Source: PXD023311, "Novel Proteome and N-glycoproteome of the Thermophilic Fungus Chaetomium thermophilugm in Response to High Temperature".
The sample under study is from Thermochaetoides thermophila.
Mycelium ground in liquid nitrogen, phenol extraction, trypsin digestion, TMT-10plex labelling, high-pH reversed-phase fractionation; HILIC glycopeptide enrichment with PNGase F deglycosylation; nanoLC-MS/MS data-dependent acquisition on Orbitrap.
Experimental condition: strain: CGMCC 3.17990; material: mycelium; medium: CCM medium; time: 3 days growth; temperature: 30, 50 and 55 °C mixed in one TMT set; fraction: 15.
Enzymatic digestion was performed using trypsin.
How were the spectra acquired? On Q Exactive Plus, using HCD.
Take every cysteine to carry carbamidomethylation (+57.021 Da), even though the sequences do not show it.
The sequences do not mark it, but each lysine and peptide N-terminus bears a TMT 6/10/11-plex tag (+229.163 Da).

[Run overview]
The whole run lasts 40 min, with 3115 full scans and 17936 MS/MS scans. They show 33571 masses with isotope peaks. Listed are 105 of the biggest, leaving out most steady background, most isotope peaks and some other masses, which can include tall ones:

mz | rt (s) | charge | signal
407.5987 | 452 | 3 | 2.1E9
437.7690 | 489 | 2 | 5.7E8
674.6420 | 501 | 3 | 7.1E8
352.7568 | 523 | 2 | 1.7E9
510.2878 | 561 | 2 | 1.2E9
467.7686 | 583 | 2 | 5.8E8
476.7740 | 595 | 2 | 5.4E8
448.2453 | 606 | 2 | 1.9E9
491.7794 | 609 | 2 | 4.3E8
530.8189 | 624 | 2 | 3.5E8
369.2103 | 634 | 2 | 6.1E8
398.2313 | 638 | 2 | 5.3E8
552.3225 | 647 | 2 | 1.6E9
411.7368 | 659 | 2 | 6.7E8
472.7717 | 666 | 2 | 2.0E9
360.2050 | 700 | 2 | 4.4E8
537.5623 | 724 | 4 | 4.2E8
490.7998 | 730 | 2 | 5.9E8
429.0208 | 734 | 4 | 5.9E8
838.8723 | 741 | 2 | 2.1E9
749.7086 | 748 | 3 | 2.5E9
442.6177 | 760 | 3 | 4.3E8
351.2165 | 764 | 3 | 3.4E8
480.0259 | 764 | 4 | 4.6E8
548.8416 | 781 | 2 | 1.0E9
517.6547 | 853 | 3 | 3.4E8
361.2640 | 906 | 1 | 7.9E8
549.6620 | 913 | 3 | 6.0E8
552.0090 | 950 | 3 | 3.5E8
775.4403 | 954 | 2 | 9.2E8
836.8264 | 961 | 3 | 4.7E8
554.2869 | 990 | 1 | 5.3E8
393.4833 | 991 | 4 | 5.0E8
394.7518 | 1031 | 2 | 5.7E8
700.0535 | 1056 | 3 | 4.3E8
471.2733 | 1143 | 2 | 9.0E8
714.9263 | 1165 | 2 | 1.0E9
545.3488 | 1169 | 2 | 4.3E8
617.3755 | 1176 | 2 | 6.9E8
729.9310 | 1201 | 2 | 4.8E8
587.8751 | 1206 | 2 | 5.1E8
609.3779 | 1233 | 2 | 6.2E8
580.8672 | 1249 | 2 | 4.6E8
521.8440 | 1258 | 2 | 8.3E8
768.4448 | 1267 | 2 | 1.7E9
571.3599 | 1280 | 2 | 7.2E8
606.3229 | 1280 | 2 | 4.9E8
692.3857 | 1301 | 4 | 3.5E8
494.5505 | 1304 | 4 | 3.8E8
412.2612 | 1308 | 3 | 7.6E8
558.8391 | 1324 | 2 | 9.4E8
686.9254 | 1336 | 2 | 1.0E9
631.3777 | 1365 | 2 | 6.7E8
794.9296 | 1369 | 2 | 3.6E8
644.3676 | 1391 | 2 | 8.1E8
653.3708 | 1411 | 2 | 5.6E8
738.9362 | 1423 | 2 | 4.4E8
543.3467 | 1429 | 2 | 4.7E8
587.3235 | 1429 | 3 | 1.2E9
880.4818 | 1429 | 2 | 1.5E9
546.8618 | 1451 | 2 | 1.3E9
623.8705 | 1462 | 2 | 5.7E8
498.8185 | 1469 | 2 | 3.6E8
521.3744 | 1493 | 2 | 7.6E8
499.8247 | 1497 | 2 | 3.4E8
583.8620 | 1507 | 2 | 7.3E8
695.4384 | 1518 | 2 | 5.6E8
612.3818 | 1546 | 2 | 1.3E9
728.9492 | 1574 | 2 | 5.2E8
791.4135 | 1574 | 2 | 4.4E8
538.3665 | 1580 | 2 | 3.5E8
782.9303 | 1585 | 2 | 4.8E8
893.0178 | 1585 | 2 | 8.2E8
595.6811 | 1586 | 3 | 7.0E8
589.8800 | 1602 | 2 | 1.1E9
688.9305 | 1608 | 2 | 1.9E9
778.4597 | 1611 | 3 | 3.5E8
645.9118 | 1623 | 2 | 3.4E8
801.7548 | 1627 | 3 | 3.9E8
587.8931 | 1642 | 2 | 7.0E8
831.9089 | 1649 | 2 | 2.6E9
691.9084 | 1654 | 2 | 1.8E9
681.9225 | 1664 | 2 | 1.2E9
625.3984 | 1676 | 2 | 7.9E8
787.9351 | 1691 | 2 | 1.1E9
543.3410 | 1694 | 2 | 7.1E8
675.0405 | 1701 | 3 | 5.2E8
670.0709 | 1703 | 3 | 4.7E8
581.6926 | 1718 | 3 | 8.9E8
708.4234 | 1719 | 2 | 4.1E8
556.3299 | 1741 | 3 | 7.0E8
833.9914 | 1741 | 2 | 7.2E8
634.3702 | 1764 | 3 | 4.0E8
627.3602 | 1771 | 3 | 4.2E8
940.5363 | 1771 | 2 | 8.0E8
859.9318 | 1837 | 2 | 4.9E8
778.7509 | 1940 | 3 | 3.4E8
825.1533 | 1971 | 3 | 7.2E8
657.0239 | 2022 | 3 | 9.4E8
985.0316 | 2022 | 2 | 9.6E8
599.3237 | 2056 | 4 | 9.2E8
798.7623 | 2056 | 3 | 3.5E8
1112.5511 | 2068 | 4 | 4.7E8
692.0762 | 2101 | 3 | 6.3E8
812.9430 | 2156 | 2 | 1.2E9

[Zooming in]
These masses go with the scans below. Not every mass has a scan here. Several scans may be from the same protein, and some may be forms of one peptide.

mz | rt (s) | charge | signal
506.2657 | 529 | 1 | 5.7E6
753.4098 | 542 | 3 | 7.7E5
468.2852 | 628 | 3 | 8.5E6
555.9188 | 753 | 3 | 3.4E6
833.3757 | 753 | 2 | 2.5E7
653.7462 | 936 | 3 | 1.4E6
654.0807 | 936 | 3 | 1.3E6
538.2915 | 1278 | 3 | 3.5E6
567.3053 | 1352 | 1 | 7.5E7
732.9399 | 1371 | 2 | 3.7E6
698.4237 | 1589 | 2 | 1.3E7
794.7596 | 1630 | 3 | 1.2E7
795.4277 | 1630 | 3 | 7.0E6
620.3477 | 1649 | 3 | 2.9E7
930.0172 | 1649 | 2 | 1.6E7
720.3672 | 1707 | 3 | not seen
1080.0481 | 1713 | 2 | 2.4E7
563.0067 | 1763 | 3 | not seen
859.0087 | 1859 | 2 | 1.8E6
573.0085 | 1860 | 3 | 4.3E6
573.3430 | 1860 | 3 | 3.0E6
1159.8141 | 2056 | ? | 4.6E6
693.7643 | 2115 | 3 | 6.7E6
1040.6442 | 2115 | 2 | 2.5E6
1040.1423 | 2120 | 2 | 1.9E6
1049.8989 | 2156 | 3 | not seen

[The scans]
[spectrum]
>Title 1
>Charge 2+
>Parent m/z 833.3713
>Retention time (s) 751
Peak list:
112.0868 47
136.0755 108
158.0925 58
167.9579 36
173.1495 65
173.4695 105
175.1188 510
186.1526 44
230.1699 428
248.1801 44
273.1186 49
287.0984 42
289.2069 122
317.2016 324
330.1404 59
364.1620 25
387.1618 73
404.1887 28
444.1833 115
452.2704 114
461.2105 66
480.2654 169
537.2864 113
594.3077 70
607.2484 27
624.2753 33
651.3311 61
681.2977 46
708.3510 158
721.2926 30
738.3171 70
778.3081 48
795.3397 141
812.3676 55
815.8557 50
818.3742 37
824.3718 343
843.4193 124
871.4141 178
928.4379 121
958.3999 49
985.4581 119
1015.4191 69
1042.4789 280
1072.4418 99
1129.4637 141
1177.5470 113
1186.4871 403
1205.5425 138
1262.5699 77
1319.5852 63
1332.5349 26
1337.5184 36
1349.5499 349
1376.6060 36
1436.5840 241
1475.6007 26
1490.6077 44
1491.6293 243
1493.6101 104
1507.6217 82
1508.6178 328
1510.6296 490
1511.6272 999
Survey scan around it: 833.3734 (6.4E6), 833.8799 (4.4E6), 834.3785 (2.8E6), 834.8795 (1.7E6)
Leading candidate: SYGGGGYGGGYGGGDR (0.99)
Fragment ions:
m/z 175.1188: y1
m/z 404.1887: y4
m/z 461.2105: y5
m/z 624.2753: y6
m/z 681.2977: y7
m/z 738.3171: y8
m/z 795.3397: y9
m/z 958.3999: y10
m/z 1015.4191: y11
m/z 1072.4418: y12
m/z 1129.4637: y13
m/z 1186.4871: y14
m/z 1349.5499: y15
m/z 317.2016: b1
m/z 480.2654: b2
m/z 537.2864: b3
m/z 594.3077: b4
m/z 651.3311: b5
m/z 708.3510: b6
m/z 871.4141: b7
m/z 928.4379: b8
m/z 985.4581: b9
m/z 1042.4789: b10
m/z 1205.5425: b11
m/z 1262.5699: b12
m/z 1319.5852: b13
m/z 1376.6060: b14
m/z 1491.6293: b15
m/z 158.0925: y1-17
m/z 273.1186: y2-17
m/z 330.1404: y3-17
m/z 387.1618: y4-17
m/z 444.1833: y5-17
m/z 607.2484: y6-17
m/z 721.2926: y8-17
m/z 778.3081: y9-17
m/z 1332.5349: y15-17
m/z 289.2069: a1
m/z 452.2704: a2
m/z 843.4193: a7
m/z 1177.5470: a11
m/z 824.3718: p-18^2
m/z 287.0984: int(GGGD)
m/z 112.0868: imm(R-17)
m/z 136.0755: imm(Y)
m/z 230.1699: intact tag

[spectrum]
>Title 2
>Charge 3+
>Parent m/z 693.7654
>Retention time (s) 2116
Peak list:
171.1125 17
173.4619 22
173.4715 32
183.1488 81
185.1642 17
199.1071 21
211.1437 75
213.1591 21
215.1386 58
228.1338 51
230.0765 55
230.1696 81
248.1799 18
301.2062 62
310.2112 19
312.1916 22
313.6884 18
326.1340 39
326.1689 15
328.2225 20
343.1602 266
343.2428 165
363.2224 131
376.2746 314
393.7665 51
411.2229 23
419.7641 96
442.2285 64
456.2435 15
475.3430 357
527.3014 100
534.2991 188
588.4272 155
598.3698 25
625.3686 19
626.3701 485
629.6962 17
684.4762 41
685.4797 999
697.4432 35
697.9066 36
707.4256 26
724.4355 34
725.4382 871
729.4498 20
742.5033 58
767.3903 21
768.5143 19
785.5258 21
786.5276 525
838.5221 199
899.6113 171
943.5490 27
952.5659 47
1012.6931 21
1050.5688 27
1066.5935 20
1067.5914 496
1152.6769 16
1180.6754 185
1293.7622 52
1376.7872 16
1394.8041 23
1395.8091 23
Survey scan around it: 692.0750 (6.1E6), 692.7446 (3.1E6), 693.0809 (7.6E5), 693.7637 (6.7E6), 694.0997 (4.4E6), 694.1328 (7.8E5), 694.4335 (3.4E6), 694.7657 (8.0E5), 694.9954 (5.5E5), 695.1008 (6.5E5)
Leading candidate: APEVVLNDLITPLVK (0.99)
Fragment ions:
m/z 376.2746: y1
m/z 475.3430: y2
m/z 588.4272: y3
m/z 685.4797: y4
m/z 343.2428: y4^2
m/z 786.5276: y5
m/z 393.7665: y5^2
m/z 899.6113: y6
m/z 1012.6931: y7
m/z 301.2062: b1
m/z 527.3014: b3
m/z 626.3701: b4
m/z 725.4382: b5
m/z 838.5221: b6
m/z 952.5659: b7
m/z 1067.5914: b8
m/z 1180.6754: b9
m/z 1293.7622: b10
m/z 1394.8041: b11
m/z 768.5143: y5-18
m/z 707.4256: b5-18
m/z 1050.5688: b8-17
m/z 1376.7872: b11-18
m/z 697.4432: a5
m/z 1152.6769: a9
m/z 171.1125: int(TP-28)
m/z 183.1488: int(PL-28)
m/z 185.1642: int(VL-28)
m/z 199.1071: int(TP)
m/z 211.1437: int(PL)
m/z 213.1591: int(VL)
m/z 215.1386: int(IT)
m/z 228.1338: int(LN)
m/z 230.0765: int(ND)
m/z 310.2112: int(PLV)
m/z 312.1916: int(ITP)
m/z 326.1689: int(PEV)
m/z 328.2225: int(LIT)
m/z 343.1602: int(LND)
m/z 442.2285: int(VLND)
m/z 456.2435: int(LNDL)
m/z 230.1696: intact tag
m/z 1395.8091: b11 M+1

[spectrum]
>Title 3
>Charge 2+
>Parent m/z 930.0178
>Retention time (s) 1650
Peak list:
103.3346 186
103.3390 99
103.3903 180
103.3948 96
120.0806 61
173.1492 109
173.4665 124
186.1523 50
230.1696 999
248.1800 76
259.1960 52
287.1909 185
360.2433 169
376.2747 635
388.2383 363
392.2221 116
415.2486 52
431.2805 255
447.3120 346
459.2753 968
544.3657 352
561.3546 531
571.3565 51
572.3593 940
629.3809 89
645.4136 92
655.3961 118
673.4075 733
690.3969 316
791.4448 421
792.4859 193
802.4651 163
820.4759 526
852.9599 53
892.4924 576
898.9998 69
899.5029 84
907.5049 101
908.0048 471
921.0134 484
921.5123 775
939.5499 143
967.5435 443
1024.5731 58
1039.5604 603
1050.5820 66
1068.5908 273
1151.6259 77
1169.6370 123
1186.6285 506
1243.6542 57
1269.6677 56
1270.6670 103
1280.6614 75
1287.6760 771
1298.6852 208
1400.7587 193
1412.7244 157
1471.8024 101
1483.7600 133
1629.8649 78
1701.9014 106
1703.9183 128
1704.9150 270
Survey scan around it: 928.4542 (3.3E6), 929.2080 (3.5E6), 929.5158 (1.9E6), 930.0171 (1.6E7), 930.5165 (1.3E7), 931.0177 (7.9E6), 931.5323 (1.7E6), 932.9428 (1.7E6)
Leading candidate: GTAITFFTTENAK (0.99)
Fragment ions:
m/z 376.2747: y1
m/z 447.3120: y2
m/z 561.3546: y3
m/z 690.3969: y4
m/z 791.4448: y5
m/z 892.4924: y6
m/z 1039.5604: y7
m/z 1186.6285: y8
m/z 1287.6760: y9
m/z 1400.7587: y10
m/z 1471.8024: y11
m/z 287.1909: b1
m/z 388.2383: b2
m/z 459.2753: b3
m/z 572.3593: b4
m/z 673.4075: b5
m/z 820.4759: b6
m/z 967.5435: b7
m/z 1068.5908: b8
m/z 1169.6370: b9
m/z 1298.6852: b10
m/z 1412.7244: b11
m/z 1483.7600: b12
m/z 1269.6677: y9-18
m/z 655.3961: b5-18
m/z 802.4651: b6-18
m/z 1050.5820: b8-18
m/z 1151.6259: b9-18
m/z 1280.6614: b10-18
m/z 259.1960: a1
m/z 360.2433: a2
m/z 431.2805: a3
m/z 544.3657: a4
m/z 645.4136: a5
m/z 792.4859: a6
m/z 939.5499: a7
m/z 921.0134: p-18^2
m/z 921.5123: p-17^2
m/z 120.0806: imm(F)
m/z 230.1696: intact tag

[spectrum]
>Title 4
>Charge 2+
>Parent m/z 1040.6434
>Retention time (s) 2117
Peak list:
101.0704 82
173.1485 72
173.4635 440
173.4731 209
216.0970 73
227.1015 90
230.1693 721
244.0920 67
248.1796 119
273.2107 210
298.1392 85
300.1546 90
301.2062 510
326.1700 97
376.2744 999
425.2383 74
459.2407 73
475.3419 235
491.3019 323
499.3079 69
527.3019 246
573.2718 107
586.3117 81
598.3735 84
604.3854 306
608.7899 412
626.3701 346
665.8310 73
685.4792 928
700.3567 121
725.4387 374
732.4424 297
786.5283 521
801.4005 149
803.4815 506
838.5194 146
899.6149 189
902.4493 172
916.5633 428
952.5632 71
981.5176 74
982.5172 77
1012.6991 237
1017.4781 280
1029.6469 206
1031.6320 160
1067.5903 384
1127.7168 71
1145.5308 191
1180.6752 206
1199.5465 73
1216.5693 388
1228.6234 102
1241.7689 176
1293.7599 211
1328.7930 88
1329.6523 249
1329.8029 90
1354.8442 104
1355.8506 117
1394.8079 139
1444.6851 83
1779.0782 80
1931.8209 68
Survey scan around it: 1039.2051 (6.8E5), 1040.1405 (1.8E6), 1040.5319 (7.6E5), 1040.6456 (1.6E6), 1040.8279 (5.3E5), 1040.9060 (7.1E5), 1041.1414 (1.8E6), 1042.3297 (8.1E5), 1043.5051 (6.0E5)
Leading candidate: APEVVLNDLITPLVK via the M+1 peak (0.99)
Fragment ions:
m/z 376.2744: y1
m/z 475.3419: y2
m/z 685.4792: y4
m/z 786.5283: y5
m/z 899.6149: y6
m/z 1012.6991: y7
m/z 1127.7168: y8
m/z 1241.7689: y9
m/z 1354.8442: y10
m/z 1779.0782: y14
m/z 301.2062: b1
m/z 527.3019: b3
m/z 626.3701: b4
m/z 725.4387: b5
m/z 838.5194: b6
m/z 952.5632: b7
m/z 1067.5903: b8
m/z 1180.6752: b9
m/z 1293.7599: b10
m/z 1394.8079: b11
m/z 273.2107: a1
m/z 499.3079: a3
m/z 598.3735: a4
m/z 1031.6320: p-17^2
m/z 227.1015: int(PE)
m/z 326.1700: int(PEV)
m/z 425.2383: int(PEVV)
m/z 230.1693: intact tag
m/z 1355.8506: y10 M+1

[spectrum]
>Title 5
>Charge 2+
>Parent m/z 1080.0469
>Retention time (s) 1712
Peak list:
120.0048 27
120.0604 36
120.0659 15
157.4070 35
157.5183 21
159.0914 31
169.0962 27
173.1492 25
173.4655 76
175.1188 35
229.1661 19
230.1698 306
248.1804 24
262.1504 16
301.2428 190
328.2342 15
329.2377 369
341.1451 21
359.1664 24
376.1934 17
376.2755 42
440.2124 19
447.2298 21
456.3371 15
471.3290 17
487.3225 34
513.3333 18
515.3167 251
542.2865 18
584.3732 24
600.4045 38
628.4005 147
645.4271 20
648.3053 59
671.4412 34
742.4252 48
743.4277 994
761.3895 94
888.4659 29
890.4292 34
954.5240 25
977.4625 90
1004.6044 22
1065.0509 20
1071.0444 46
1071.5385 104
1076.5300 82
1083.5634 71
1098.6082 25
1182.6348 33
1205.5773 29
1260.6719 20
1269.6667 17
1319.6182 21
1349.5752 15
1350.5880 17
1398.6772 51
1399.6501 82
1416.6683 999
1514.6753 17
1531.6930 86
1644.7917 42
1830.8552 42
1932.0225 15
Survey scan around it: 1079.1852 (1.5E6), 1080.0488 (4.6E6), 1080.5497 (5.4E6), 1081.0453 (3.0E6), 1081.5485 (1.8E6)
Leading candidate: VWLDPNEVSEISNANSR (0.99)
Fragment ions:
m/z 175.1188: y1
m/z 262.1504: y2
m/z 376.1934: y3
m/z 447.2298: y4
m/z 648.3053: y6
m/z 761.3895: y7
m/z 890.4292: y8
m/z 977.4625: y9
m/z 1076.5300: y10
m/z 1205.5773: y11
m/z 1319.6182: y12
m/z 1416.6683: y13
m/z 1531.6930: y14
m/z 1644.7917: y15
m/z 1830.8552: y16
m/z 329.2377: b1
m/z 515.3167: b2
m/z 628.4005: b3
m/z 743.4277: b4
m/z 954.5240: b6
m/z 1083.5634: b7
m/z 1182.6348: b8
m/z 1269.6667: b9
m/z 359.1664: y3-17
m/z 1399.6501: y13-17
m/z 1514.6753: y14-17
m/z 301.2428: a1
m/z 487.3225: a2
m/z 600.4045: a3
m/z 1071.0444: p-18^2
m/z 1071.5385: p-17^2
m/z 341.1451: int(PNE)
m/z 440.2124: int(LDPN)
m/z 159.0914: imm(W)
m/z 230.1698: intact tag

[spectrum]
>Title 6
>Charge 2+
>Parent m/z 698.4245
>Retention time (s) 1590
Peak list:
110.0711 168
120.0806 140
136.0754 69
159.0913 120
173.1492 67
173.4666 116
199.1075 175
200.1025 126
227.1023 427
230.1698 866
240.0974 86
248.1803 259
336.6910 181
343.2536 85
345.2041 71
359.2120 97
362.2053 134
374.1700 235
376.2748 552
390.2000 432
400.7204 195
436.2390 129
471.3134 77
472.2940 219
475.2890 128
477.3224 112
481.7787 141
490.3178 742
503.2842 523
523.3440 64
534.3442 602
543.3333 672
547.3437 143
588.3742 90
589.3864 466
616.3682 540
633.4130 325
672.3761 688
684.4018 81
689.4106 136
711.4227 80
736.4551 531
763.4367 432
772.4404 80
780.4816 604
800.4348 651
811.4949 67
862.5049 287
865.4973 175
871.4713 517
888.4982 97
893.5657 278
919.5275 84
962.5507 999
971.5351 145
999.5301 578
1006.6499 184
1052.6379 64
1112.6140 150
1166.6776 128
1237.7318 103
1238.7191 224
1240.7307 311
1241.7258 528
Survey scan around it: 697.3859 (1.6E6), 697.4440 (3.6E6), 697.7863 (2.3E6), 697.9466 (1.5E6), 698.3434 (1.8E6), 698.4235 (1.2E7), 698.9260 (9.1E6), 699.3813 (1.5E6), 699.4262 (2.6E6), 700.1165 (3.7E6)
Leading candidate: CLIFVGTK (0.99)
Fragment ions:
m/z 376.2748: y1
m/z 477.3224: y2
m/z 534.3442: y3
m/z 633.4130: y4
m/z 780.4816: y5
m/z 893.5657: y6
m/z 1006.6499: y7
m/z 390.2000: b1
m/z 503.2842: b2
m/z 616.3682: b3
m/z 763.4367: b4
m/z 862.5049: b5
m/z 919.5275: b6
m/z 362.2053: a1
m/z 475.2890: a2
m/z 588.3742: a3
m/z 120.0806: imm(F)
m/z 230.1698: intact tag

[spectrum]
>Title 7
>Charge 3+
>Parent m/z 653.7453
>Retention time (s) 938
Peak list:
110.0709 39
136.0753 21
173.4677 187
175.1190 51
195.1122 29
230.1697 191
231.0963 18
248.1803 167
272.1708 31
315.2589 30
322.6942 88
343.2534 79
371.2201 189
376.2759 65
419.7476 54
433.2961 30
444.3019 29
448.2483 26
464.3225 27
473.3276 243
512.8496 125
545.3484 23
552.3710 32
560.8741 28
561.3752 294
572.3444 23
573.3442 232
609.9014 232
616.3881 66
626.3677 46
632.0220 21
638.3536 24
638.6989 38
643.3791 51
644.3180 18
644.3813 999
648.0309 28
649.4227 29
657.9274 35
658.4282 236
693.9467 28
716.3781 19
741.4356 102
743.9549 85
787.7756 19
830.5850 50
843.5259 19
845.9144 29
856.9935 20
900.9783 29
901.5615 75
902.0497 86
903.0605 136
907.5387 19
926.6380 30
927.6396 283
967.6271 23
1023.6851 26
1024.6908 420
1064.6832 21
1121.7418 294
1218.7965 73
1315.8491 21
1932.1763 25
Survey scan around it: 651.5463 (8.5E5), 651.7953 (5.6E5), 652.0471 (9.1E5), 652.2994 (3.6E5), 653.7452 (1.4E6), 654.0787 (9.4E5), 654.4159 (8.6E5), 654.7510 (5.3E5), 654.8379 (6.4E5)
Leading candidate: LTEAPPPPPKPK (0.99)
Fragment ions:
m/z 376.2759: y1
m/z 473.3276: y2
m/z 830.5850: y3
m/z 927.6396: y4
m/z 464.3225: y4^2
m/z 1024.6908: y5
m/z 512.8496: y5^2
m/z 1121.7418: y6
m/z 561.3752: y6^2
m/z 1218.7965: y7
m/z 609.9014: y7^2
m/z 1315.8491: y8
m/z 658.4282: y8^2
m/z 693.9467: y9^2
m/z 343.2534: b1
m/z 444.3019: b2
m/z 573.3442: b3
m/z 644.3813: b4
m/z 741.4356: b5
m/z 743.9549: b10^2
m/z 626.3677: b4-18
m/z 315.2589: a1
m/z 545.3484: a3
m/z 616.3881: a4
m/z 195.1122: int(PP)
m/z 231.0963: int(TE)
m/z 552.3710: int(PPK)
m/z 649.4227: int(PPPK)
m/z 843.5259: int(PPPPPK)
m/z 230.1697: intact tag

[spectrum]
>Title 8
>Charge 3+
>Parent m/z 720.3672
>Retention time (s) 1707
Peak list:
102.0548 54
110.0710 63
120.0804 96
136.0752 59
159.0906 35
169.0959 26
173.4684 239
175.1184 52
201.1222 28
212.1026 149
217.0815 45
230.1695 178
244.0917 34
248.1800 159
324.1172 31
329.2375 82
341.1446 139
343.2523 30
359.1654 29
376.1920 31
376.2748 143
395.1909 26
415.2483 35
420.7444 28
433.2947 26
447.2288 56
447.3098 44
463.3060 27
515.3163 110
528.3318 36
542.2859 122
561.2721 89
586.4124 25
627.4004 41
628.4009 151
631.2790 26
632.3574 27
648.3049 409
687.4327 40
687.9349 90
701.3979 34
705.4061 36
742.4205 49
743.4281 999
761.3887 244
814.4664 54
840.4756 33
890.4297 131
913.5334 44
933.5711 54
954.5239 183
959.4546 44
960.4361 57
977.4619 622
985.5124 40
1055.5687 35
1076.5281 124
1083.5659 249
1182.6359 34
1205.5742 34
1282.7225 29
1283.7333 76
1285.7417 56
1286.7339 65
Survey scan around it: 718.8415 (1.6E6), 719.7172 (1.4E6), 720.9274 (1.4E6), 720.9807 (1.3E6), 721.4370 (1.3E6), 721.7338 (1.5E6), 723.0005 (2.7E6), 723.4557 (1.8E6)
The same neutral mass as scan 5, in a different charge state and at about the same time. Recurring here: scan 5's y3, y4, y6, y7, y8, y9, y10 and y11.
Leading candidate: VWLDPNEVSEISNANSR (0.99)
Fragment ions:
m/z 175.1184: y1
m/z 376.1920: y3
m/z 447.2288: y4
m/z 561.2721: y5
m/z 648.3049: y6
m/z 761.3887: y7
m/z 890.4297: y8
m/z 977.4619: y9
m/z 1076.5281: y10
m/z 1205.5742: y11
m/z 329.2375: b1
m/z 515.3163: b2
m/z 628.4009: b3
m/z 743.4281: b4
m/z 840.4756: b5
m/z 954.5239: b6
m/z 1083.5659: b7
m/z 1182.6359: b8
m/z 359.1654: y3-17
m/z 631.2790: y6-17
m/z 959.4546: y9-18
m/z 960.4361: y9-17
m/z 1055.5687: a7
m/z 201.1222: int(IS)
m/z 212.1026: int(PN)
m/z 217.0815: int(SE)
m/z 244.0917: int(NE)
m/z 341.1446: int(PNE)
m/z 102.0548: imm(E)
m/z 159.0906: imm(W)
m/z 230.1695: intact tag

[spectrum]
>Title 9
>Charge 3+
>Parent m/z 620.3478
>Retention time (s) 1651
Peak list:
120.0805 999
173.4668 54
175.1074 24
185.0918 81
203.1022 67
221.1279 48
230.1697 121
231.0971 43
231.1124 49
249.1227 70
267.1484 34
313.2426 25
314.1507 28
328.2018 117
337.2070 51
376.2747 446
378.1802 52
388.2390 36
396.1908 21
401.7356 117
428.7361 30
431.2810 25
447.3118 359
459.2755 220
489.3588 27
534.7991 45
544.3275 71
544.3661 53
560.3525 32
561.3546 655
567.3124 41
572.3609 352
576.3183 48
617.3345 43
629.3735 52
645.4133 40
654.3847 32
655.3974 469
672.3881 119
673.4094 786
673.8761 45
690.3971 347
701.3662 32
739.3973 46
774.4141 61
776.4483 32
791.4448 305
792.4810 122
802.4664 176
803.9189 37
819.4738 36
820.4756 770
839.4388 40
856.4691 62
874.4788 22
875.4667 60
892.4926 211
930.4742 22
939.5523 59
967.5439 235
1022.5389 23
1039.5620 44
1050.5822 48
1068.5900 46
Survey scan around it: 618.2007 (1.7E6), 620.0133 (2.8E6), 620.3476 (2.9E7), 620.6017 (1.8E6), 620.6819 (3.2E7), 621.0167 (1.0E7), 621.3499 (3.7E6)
The same neutral mass as scan 3, in a different charge state and at about the same time. Recurring here: scan 3's b8, y1, y2, y3, y4, y5, y6 and y7.
Leading candidate: GTAITFFTTENAK (0.99)
Fragment ions:
m/z 376.2747: y1
m/z 447.3118: y2
m/z 561.3546: y3
m/z 690.3971: y4
m/z 791.4448: y5
m/z 892.4926: y6
m/z 1039.5620: y7
m/z 388.2390: b2
m/z 459.2755: b3
m/z 572.3609: b4
m/z 673.4094: b5
m/z 820.4756: b6
m/z 967.5439: b7
m/z 1068.5900: b8
m/z 544.3275: y3-17
m/z 672.3881: y4-18
m/z 774.4141: y5-17
m/z 874.4788: y6-18
m/z 875.4667: y6-17
m/z 1022.5389: y7-17
m/z 655.3974: b5-18
m/z 802.4664: b6-18
m/z 1050.5822: b8-18
m/z 431.2810: a3
m/z 544.3661: a4
m/z 645.4133: a5
m/z 792.4810: a6
m/z 939.5523: a7
m/z 175.1074: int(TT-28)
m/z 185.0918: int(TT-18)
m/z 203.1022: int(TT)
m/z 221.1279: int(TF-28)
m/z 231.0971: int(TE)
m/z 231.1124: int(TF-18)
m/z 249.1227: int(TF)
m/z 378.1802: int(TFF-18)
m/z 396.1908: int(TFF)
m/z 120.0805: imm(F)
m/z 230.1697: intact tag

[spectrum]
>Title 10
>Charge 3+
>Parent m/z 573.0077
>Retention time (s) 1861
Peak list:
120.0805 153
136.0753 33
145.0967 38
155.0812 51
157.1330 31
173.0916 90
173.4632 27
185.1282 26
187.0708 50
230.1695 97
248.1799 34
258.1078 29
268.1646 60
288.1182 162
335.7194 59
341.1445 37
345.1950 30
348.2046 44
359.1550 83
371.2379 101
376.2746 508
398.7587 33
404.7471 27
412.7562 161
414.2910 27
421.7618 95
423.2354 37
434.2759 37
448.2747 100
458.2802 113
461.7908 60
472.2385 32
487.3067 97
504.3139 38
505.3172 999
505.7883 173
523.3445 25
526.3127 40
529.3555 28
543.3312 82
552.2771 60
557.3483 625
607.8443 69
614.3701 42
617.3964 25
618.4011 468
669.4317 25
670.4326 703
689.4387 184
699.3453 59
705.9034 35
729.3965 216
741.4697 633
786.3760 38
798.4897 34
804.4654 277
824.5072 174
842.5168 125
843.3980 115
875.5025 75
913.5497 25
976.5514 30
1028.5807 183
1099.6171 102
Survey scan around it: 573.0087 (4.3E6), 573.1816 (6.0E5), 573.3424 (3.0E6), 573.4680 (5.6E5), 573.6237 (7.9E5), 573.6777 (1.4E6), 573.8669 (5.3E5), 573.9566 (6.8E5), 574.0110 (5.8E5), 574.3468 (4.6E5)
Leading candidate: DLVLATADALEK (0.99)
Fragment ions:
m/z 376.2746: y1
m/z 505.3172: y2
m/z 618.4011: y3
m/z 689.4387: y4
m/z 804.4654: y5
m/z 875.5025: y6
m/z 976.5514: y7
m/z 345.1950: b1
m/z 458.2802: b2
m/z 557.3483: b3
m/z 670.4326: b4
m/z 741.4697: b5
m/z 842.5168: b6
m/z 913.5497: b7
m/z 1028.5807: b8
m/z 1099.6171: b9
m/z 487.3067: y2-18
m/z 824.5072: b6-18
m/z 529.3555: a3
m/z 145.0967: int(AT-28)
m/z 155.0812: int(AT-18)
m/z 157.1330: int(LA-28)
m/z 173.0916: int(AT)
m/z 185.1282: int(LA)
m/z 187.0708: int(AD)
m/z 258.1078: int(ADA)
m/z 288.1182: int(TAD)
m/z 359.1550: int(ATAD)
m/z 230.1695: intact tag
Looks chimeric with: AIEADFGSFETFR [z=3] - b2 414.2910, y3 423.2354, b3 543.3312, y4 552.2771, b4 614.3701, y5 699.3453, b5 729.3965, y6 786.3760, y7 843.3980

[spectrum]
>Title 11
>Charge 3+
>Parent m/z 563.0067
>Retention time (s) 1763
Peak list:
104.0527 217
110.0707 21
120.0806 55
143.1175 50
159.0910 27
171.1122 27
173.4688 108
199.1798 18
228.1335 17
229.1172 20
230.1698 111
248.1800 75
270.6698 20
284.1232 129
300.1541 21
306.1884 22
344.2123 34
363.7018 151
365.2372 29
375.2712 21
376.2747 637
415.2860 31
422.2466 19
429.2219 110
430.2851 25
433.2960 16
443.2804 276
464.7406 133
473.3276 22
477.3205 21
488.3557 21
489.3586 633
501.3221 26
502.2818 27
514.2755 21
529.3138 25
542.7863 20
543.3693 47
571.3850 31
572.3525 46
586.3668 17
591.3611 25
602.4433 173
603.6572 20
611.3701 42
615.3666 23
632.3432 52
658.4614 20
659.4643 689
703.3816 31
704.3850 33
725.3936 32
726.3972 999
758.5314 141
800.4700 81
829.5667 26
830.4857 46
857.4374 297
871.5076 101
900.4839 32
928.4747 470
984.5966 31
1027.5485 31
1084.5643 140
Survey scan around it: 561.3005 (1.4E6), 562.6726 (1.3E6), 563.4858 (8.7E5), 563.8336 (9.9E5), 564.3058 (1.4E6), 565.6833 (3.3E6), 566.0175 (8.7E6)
Leading candidate: NVPADMAVGLLK via the M+1 peak (0.99)
Fragment ions:
m/z 376.2747: y1
m/z 489.3586: y2
m/z 602.4433: y3
m/z 659.4643: y4
m/z 758.5314: y5
m/z 829.5667: y6
m/z 415.2860: y6^2
m/z 344.2123: b1
m/z 443.2804: b2
m/z 611.3701: b4
m/z 726.3972: b5
m/z 857.4374: b6
m/z 928.4747: b7
m/z 1027.5485: b8
m/z 1084.5643: b9
m/z 529.3138: y8-18^2
m/z 900.4839: a7
m/z 143.1175: int(AV-28)
m/z 171.1122: int(AV)
m/z 228.1335: int(AVG)
m/z 284.1232: int(PAD)
m/z 104.0527: imm(M)
m/z 230.1698: intact tag

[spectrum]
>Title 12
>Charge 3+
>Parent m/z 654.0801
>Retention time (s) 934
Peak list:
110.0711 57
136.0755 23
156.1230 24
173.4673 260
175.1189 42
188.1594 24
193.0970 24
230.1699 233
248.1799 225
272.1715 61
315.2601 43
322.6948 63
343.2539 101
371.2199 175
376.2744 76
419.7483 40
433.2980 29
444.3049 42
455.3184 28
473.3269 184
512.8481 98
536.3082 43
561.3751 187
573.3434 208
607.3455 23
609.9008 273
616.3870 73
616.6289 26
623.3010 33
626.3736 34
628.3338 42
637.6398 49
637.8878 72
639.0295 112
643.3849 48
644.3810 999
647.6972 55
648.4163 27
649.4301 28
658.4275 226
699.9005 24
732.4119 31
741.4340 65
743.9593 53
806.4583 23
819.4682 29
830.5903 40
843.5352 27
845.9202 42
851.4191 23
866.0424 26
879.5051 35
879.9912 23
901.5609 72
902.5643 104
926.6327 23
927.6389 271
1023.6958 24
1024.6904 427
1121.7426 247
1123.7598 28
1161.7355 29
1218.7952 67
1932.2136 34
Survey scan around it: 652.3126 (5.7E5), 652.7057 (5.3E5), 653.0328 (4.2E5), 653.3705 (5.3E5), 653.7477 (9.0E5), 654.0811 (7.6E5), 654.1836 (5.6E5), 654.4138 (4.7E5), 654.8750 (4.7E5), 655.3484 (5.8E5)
Leading candidate: LTEAPPPPPKPK via the M+1 peak (0.99)
Fragment ions:
m/z 376.2744: y1
m/z 473.3269: y2
m/z 830.5903: y3
m/z 927.6389: y4
m/z 1024.6904: y5
m/z 512.8481: y5^2
m/z 1121.7426: y6
m/z 561.3751: y6^2
m/z 1218.7952: y7
m/z 609.9008: y7^2
m/z 658.4275: y8^2
m/z 343.2539: b1
m/z 444.3049: b2
m/z 573.3434: b3
m/z 644.3810: b4
m/z 741.4340: b5
m/z 743.9593: b10^2
m/z 455.3184: y2-18
m/z 626.3736: b4-18
m/z 315.2601: a1
m/z 616.3870: a4
m/z 230.1699: intact tag

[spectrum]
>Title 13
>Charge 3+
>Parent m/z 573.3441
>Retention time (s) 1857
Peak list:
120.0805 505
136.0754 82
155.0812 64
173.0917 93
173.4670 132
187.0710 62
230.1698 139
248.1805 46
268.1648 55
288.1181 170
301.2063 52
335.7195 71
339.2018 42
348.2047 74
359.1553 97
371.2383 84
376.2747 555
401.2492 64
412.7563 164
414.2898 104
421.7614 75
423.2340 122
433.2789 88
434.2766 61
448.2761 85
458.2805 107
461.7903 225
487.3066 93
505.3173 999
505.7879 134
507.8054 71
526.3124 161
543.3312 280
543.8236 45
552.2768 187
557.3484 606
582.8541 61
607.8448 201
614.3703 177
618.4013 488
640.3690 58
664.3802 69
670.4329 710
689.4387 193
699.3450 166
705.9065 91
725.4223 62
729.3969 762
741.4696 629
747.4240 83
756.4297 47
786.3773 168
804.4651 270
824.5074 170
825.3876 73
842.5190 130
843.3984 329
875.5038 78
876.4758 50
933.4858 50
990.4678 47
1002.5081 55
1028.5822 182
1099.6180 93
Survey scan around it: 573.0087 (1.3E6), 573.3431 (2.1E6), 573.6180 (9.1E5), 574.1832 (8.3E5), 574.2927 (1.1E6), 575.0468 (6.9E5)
Leading candidate: DLVLATADALEK via the M+1 peak (0.99)
Fragment ions:
m/z 376.2747: y1
m/z 505.3173: y2
m/z 618.4013: y3
m/z 689.4387: y4
m/z 804.4651: y5
m/z 875.5038: y6
m/z 458.2805: b2
m/z 557.3484: b3
m/z 670.4329: b4
m/z 741.4696: b5
m/z 842.5190: b6
m/z 1028.5822: b8
m/z 1099.6180: b9
m/z 487.3066: y2-18
m/z 824.5074: b6-18
m/z 155.0812: int(AT-18)
m/z 173.0917: int(AT)
m/z 187.0710: int(AD)
m/z 288.1181: int(TAD)
m/z 359.1553: int(ATAD)
m/z 230.1698: intact tag

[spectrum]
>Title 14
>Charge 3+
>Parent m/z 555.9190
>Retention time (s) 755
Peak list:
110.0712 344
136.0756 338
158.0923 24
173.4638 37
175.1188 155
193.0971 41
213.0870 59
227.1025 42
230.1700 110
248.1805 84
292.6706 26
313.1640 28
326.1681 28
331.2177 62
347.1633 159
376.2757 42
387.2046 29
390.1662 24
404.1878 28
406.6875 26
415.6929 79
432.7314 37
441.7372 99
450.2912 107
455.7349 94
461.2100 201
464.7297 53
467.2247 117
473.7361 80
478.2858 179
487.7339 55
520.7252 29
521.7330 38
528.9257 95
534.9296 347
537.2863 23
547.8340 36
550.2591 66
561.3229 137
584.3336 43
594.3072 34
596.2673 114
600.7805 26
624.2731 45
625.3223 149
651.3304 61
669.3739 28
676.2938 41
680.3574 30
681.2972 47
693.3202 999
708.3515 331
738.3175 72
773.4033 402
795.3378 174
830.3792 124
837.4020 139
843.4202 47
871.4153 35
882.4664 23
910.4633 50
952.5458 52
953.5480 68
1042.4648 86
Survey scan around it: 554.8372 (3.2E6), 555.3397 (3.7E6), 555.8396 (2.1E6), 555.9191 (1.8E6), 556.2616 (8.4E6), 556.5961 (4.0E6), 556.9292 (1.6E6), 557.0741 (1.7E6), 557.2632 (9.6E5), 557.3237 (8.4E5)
The same neutral mass as scan 1, at another charge and at about the same time. The peaks in common include scan 1's b7, y1, y4, y5, y6, y7, y8 and y9.
Leading candidate: SYGGGGYGGGYGGGDR (0.99)
Fragment ions:
m/z 175.1188: y1
m/z 347.1633: y3
m/z 404.1878: y4
m/z 461.2100: y5
m/z 624.2731: y6
m/z 681.2972: y7
m/z 738.3175: y8
m/z 795.3378: y9
m/z 537.2863: b3
m/z 594.3072: b4
m/z 651.3304: b5
m/z 708.3515: b6
m/z 871.4153: b7
m/z 158.0923: y1-17
m/z 680.3574: a6
m/z 843.4202: a7
m/z 136.0756: imm(Y)
m/z 230.1700: intact tag

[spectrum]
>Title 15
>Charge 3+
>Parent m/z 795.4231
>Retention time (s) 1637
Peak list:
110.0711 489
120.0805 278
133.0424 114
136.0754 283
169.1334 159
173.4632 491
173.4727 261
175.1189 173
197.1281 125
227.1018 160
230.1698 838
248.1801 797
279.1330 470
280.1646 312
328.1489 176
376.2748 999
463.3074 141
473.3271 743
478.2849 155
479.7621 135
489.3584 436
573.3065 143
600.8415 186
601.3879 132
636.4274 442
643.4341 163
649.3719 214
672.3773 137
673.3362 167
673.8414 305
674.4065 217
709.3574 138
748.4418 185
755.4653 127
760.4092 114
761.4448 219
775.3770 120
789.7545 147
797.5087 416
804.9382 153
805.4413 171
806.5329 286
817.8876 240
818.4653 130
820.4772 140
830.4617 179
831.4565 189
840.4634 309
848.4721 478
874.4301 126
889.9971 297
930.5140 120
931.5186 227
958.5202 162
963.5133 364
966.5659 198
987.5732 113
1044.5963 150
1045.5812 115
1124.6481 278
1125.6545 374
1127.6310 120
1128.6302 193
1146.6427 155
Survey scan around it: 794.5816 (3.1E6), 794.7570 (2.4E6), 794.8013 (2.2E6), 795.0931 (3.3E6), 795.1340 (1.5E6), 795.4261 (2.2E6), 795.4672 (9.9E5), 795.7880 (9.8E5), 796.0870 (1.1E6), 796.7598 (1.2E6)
Leading candidate: RDETGAVLCN[Deamidated]ACGLFLK via the M+1 peak (0.75)
Fragment ions:
m/z 376.2748: y1
m/z 489.3584: y2
m/z 636.4274: y3
m/z 806.5329: y5
m/z 966.5659: y6
m/z 958.5202: b7
m/z 479.7621: b7^2
m/z 673.8414: b10^2
m/z 709.3574: b11^2
m/z 817.8876: b13^2
m/z 874.4301: b14^2
m/z 120.0805: imm(F)
m/z 133.0424: imm(C(cam))
m/z 230.1698: intact tag

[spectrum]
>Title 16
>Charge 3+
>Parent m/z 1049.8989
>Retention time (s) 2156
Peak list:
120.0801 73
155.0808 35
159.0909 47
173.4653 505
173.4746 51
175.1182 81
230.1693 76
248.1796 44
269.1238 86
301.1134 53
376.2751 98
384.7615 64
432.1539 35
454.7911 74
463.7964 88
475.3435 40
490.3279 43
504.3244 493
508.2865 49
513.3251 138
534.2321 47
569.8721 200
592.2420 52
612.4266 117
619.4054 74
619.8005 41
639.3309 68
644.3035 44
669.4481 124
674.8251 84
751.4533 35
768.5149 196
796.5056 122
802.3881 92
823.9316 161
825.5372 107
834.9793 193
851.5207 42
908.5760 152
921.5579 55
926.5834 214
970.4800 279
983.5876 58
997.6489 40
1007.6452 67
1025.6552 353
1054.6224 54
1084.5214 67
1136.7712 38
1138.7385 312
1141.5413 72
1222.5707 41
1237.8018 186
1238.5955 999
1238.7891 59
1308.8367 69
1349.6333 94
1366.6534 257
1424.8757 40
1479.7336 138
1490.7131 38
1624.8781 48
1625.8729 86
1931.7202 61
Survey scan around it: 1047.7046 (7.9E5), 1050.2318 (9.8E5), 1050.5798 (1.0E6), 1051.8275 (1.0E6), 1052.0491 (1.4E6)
Leading candidate: LGLVGVGTVLVADNMIQPGNPAYMAYVR (0.99)
Fragment ions:
m/z 175.1182: y1
m/z 508.2865: y4
m/z 639.3309: y5
m/z 802.3881: y6
m/z 970.4800: y8
m/z 1084.5214: y9
m/z 1141.5413: y10
m/z 1238.5955: y11
m/z 619.8005: y11^2
m/z 1366.6534: y12
m/z 1479.7336: y13
m/z 612.4266: b4
m/z 669.4481: b5
m/z 768.5149: b6
m/z 825.5372: b7
m/z 926.5834: b8
m/z 1025.6552: b9
m/z 1138.7385: b10
m/z 1237.8018: b11
m/z 1308.8367: b12
m/z 1349.6333: y12-17
m/z 908.5760: b8-18
m/z 1007.6452: b9-18
m/z 155.0808: int(PG)
m/z 269.1238: int(PGN)
m/z 301.1134: int(ADN)
m/z 432.1539: int(ADNM)
m/z 230.1693: intact tag

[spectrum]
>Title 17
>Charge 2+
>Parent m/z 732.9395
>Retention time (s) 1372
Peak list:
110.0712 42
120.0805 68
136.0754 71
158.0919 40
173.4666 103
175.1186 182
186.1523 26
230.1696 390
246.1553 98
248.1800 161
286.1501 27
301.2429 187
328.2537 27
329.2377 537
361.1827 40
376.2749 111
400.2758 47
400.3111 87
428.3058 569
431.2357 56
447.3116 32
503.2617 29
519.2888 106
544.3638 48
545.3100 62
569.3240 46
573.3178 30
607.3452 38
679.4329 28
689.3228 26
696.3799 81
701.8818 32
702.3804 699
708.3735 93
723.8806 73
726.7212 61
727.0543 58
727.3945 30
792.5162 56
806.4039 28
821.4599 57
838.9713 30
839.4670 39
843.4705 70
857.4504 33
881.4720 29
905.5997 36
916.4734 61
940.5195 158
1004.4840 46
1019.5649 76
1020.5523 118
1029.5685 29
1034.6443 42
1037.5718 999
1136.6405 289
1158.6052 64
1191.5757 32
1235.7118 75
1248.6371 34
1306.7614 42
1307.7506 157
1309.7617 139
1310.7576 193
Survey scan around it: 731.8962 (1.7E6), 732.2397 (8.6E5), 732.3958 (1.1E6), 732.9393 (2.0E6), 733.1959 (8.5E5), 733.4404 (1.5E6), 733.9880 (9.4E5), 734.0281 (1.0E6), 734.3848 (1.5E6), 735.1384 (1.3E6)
Leading candidate: VVPPGLLEQQR (0.99)
Fragment ions:
m/z 175.1186: y1
m/z 431.2357: y3
m/z 843.4705: y7
m/z 940.5195: y8
m/z 1037.5718: y9
m/z 519.2888: y9^2
m/z 1136.6405: y10
m/z 329.2377: b1
m/z 428.3058: b2
m/z 679.4329: b5
m/z 792.5162: b6
m/z 905.5997: b7
m/z 1034.6443: b8
m/z 158.0919: y1-17
m/z 286.1501: y2-17
m/z 1019.5649: y9-18
m/z 1020.5523: y9-17
m/z 301.2429: a1
m/z 400.3111: a2
m/z 607.3452: int(PPGLLE)
m/z 230.1696: intact tag

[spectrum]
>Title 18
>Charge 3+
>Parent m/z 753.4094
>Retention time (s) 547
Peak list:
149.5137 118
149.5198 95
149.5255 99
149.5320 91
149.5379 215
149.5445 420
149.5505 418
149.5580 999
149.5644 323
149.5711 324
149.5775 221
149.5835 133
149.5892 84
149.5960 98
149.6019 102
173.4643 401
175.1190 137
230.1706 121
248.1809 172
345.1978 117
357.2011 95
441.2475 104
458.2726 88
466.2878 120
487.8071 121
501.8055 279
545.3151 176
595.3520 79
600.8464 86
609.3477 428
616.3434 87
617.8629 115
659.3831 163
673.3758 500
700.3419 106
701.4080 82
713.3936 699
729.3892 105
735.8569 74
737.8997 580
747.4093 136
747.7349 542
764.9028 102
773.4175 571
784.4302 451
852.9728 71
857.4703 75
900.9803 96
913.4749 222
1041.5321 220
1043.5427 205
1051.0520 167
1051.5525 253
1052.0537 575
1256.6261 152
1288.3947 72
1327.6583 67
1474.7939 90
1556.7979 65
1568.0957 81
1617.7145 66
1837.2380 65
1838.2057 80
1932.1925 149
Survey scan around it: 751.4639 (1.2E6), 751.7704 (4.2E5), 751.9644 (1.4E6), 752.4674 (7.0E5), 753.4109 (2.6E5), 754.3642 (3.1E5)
Leading candidate: DKTQASQQEAPASPSVR (0.99)
Fragment ions:
m/z 175.1190: y1
m/z 458.2726: y4
m/z 616.3434: y6
m/z 713.3936: y7
m/z 357.2011: y7^2
m/z 784.4302: y8
m/z 913.4749: y9
m/z 1041.5321: y10
m/z 1256.6261: y12
m/z 1327.6583: y13
m/z 345.1978: b1
m/z 466.2878: b4^2
m/z 501.8055: b5^2
m/z 545.3151: b6^2
m/z 609.3477: b7^2
m/z 673.3758: b8^2
m/z 1474.7939: b9
m/z 737.8997: b9^2
m/z 773.4175: b10^2
m/z 857.4703: b12^2
m/z 900.9803: b13^2
m/z 441.2475: y4-17
m/z 729.3892: b9-17^2
m/z 764.9028: b10-17^2
m/z 747.4093: p-18^3
m/z 747.7349: p-17^3
m/z 230.1706: intact tag

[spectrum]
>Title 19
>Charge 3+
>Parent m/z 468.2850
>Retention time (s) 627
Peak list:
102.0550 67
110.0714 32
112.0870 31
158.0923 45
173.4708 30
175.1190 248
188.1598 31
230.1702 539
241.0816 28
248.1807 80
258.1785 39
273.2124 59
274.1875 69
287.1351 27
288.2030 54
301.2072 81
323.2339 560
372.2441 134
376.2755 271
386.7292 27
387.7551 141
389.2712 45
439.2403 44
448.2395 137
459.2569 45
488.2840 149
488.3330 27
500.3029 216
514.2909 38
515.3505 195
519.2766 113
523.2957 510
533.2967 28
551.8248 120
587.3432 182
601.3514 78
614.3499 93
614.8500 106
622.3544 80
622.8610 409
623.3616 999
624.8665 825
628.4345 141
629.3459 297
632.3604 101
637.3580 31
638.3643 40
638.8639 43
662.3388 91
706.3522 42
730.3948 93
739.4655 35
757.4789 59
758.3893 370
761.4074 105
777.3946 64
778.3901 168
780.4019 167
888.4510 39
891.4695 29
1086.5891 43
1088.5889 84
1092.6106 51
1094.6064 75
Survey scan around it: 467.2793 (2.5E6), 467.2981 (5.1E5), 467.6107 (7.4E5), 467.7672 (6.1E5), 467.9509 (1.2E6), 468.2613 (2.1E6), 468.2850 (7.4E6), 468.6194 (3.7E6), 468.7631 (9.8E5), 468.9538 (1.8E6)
Leading candidate: AAQEELRK (0.99)
Fragment ions:
m/z 376.2755: y1
m/z 323.2339: y3^2
m/z 387.7551: y4^2
m/z 551.8248: y7^2
m/z 301.2072: b1
m/z 372.2441: b2
m/z 500.3029: b3
m/z 629.3459: b4
m/z 758.3893: b5
m/z 514.2909: b7^2
m/z 515.3505: y2-17
m/z 258.1785: y2-17^2
m/z 628.4345: y3-17
m/z 757.4789: y4-17
m/z 273.2124: a1
m/z 601.3514: a4
m/z 730.3948: a5
m/z 102.0550: imm(E)
m/z 112.0870: imm(R-17)
m/z 230.1702: intact tag

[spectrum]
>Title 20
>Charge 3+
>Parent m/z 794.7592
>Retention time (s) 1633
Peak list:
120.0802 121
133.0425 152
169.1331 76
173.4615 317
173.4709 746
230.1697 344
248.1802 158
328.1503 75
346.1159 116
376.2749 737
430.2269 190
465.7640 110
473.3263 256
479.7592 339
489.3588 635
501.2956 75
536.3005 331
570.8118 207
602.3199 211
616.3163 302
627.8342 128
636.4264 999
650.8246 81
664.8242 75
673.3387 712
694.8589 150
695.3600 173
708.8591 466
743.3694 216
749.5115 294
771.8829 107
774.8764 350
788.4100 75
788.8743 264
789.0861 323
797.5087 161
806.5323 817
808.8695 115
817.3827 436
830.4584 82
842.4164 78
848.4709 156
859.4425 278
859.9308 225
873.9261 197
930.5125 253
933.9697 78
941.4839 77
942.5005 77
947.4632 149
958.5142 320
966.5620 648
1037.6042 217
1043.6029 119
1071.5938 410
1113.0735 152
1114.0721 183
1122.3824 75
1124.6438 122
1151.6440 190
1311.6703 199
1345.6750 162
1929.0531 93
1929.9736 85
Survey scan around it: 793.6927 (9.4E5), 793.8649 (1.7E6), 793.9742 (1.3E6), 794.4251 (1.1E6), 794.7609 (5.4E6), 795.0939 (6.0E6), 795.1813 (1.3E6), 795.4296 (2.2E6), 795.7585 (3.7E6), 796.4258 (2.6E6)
Leading candidate: RDETGAVLCNACGLFLK (0.99)
Fragment ions:
m/z 376.2749: y1
m/z 489.3588: y2
m/z 636.4264: y3
m/z 749.5115: y4
m/z 806.5323: y5
m/z 966.5620: y6
m/z 1037.6042: y7
m/z 1151.6440: y8
m/z 1311.6703: y9
m/z 941.4839: y15^2
m/z 501.2956: b2
m/z 788.4100: b5
m/z 859.4425: b6
m/z 430.2269: b6^2
m/z 958.5142: b7
m/z 479.7592: b7^2
m/z 1071.5938: b8
m/z 536.3005: b8^2
m/z 616.3163: b9^2
m/z 1345.6750: b10
m/z 673.3387: b10^2
m/z 708.8591: b11^2
m/z 788.8743: b12^2
m/z 817.3827: b13^2
m/z 873.9261: b14^2
m/z 947.4632: b15^2
m/z 842.4164: b6-17
m/z 664.8242: b10-17^2
m/z 808.8695: b13-17^2
m/z 930.5125: a7
m/z 1043.6029: a8
m/z 789.0861: p-17^3
m/z 346.1159: int(CNA)
m/z 120.0802: imm(F)
m/z 133.0425: imm(C(cam))
m/z 230.1697: intact tag

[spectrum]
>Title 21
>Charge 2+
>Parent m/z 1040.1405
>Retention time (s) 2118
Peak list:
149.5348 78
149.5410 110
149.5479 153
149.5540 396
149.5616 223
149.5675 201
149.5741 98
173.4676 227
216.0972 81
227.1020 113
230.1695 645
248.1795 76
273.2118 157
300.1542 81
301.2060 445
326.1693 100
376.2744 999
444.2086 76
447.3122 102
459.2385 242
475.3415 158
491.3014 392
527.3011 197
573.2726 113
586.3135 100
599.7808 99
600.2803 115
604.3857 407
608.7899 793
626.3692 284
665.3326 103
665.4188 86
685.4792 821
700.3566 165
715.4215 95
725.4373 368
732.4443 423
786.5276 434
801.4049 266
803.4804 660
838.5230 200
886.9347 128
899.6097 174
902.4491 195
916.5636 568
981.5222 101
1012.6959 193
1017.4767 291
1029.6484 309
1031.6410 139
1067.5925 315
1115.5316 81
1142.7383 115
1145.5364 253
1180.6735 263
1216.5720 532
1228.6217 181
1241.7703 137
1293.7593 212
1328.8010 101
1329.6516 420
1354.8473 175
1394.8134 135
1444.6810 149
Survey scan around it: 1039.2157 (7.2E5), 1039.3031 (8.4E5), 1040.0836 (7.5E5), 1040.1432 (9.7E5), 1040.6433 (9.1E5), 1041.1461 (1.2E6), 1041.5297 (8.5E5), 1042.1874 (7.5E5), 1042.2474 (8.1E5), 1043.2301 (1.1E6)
The same neutral mass as scan 2, at another charge and at about the same time. Recurring here: that scan's b10, b11, y1, y2, y4, y5, y6 and y7.
Leading candidate: APEVVLNDLITPLVK (0.99)
Fragment ions:
m/z 376.2744: y1
m/z 475.3415: y2
m/z 685.4792: y4
m/z 786.5276: y5
m/z 899.6097: y6
m/z 1012.6959: y7
m/z 1241.7703: y9
m/z 1354.8473: y10
m/z 301.2060: b1
m/z 527.3011: b3
m/z 626.3692: b4
m/z 725.4373: b5
m/z 838.5230: b6
m/z 1067.5925: b8
m/z 1180.6735: b9
m/z 1293.7593: b10
m/z 1394.8134: b11
m/z 273.2118: a1
m/z 326.1693: int(PEV)
m/z 230.1695: intact tag

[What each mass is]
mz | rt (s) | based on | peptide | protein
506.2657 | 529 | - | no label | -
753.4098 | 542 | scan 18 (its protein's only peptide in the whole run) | DKTQASQQEAPASPSVR | ubiquitinyl hydrolase 1 (G0SB43) (rests on one peptide)
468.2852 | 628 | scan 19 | AAQEELRK | Putative GATA zinc finger protein (G0S3V6)
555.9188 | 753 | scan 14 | SYGGGGYGGGYGGGDR | DBP2
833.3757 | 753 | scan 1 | SYGGGGYGGGYGGGDR | DBP2
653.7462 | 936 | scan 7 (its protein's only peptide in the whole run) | LTEAPPPPPKPK | PHD zinc finger-like protein (G0S0I1) (rests on one peptide)
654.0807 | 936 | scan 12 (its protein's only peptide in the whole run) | LTEAPPPPPKPK via the M+1 peak | PHD zinc finger-like protein (G0S0I1) (rests on one peptide)
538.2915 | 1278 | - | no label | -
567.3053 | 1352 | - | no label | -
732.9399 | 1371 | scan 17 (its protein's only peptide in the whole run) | VVPPGLLEQQR | Uncharacterized protein (G0SBM6) (rests on one peptide)
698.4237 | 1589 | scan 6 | CLIFVGTK | DBP2
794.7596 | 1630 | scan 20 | RDETGAVLCNACGLFLK | Putative GATA zinc finger protein (G0S3V6)
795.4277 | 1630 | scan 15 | RDETGAVLCN[Deamidated]ACGLFLK via the M+1 peak (uncertain) | Putative GATA zinc finger protein (G0S3V6), if the peptide is right
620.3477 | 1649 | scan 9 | GTAITFFTTENAK | DBP2
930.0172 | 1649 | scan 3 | GTAITFFTTENAK | DBP2
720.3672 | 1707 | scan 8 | VWLDPNEVSEISNANSR | Ribosomal protein L19 (G0S9T3)
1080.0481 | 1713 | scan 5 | VWLDPNEVSEISNANSR | Ribosomal protein L19 (G0S9T3)
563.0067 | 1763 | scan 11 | NVPADMAVGLLK via the M+1 peak | Ribosomal protein L19 (G0S9T3)
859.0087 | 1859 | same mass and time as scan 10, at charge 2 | DLVLATADALEK | Ribosomal protein L19 (G0S9T3)
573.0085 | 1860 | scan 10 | DLVLATADALEK | Ribosomal protein L19 (G0S9T3)
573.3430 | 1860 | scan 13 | DLVLATADALEK via the M+1 peak | Ribosomal protein L19 (G0S9T3)
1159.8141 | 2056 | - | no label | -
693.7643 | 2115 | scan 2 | APEVVLNDLITPLVK | Ribosomal protein L19 (G0S9T3)
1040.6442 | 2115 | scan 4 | APEVVLNDLITPLVK via the M+1 peak | Ribosomal protein L19 (G0S9T3)
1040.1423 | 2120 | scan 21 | APEVVLNDLITPLVK | Ribosomal protein L19 (G0S9T3)
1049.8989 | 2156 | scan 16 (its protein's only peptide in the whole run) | LGLVGVGTVLVADNMIQPGNPAYMAYVR | catechol O-methyltransferase (G0S7X6) (rests on one peptide)

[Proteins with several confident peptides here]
- Scans 1, 3, 6, 9 and 14: 3 peptides of ATP-dependent RNA helicase DBP2 (DBP2, G0SFM2, Chaetomium thermophilum). These scans cover residues 49-64, 381-388 and 476-488 of its 556 residues.
- Scans 2, 4, 5, 8, 10, 11, 13 and 21: 4 peptides of Ribosomal protein L19 (CTHT_0047080, G0S9T3, Chaetomium thermophilum). These scans cover residues 139-150, 280-294, 2435-2446 and 2728-2744 of its 2898 residues.
- Scans 19 and 20: 2 peptides of Putative GATA zinc finger protein (CTHT_0039030, G0S3V6, Chaetomium thermophilum). These scans cover residues 354-370 and 609-616 of its 651 residues. Scan 15 may belong here too.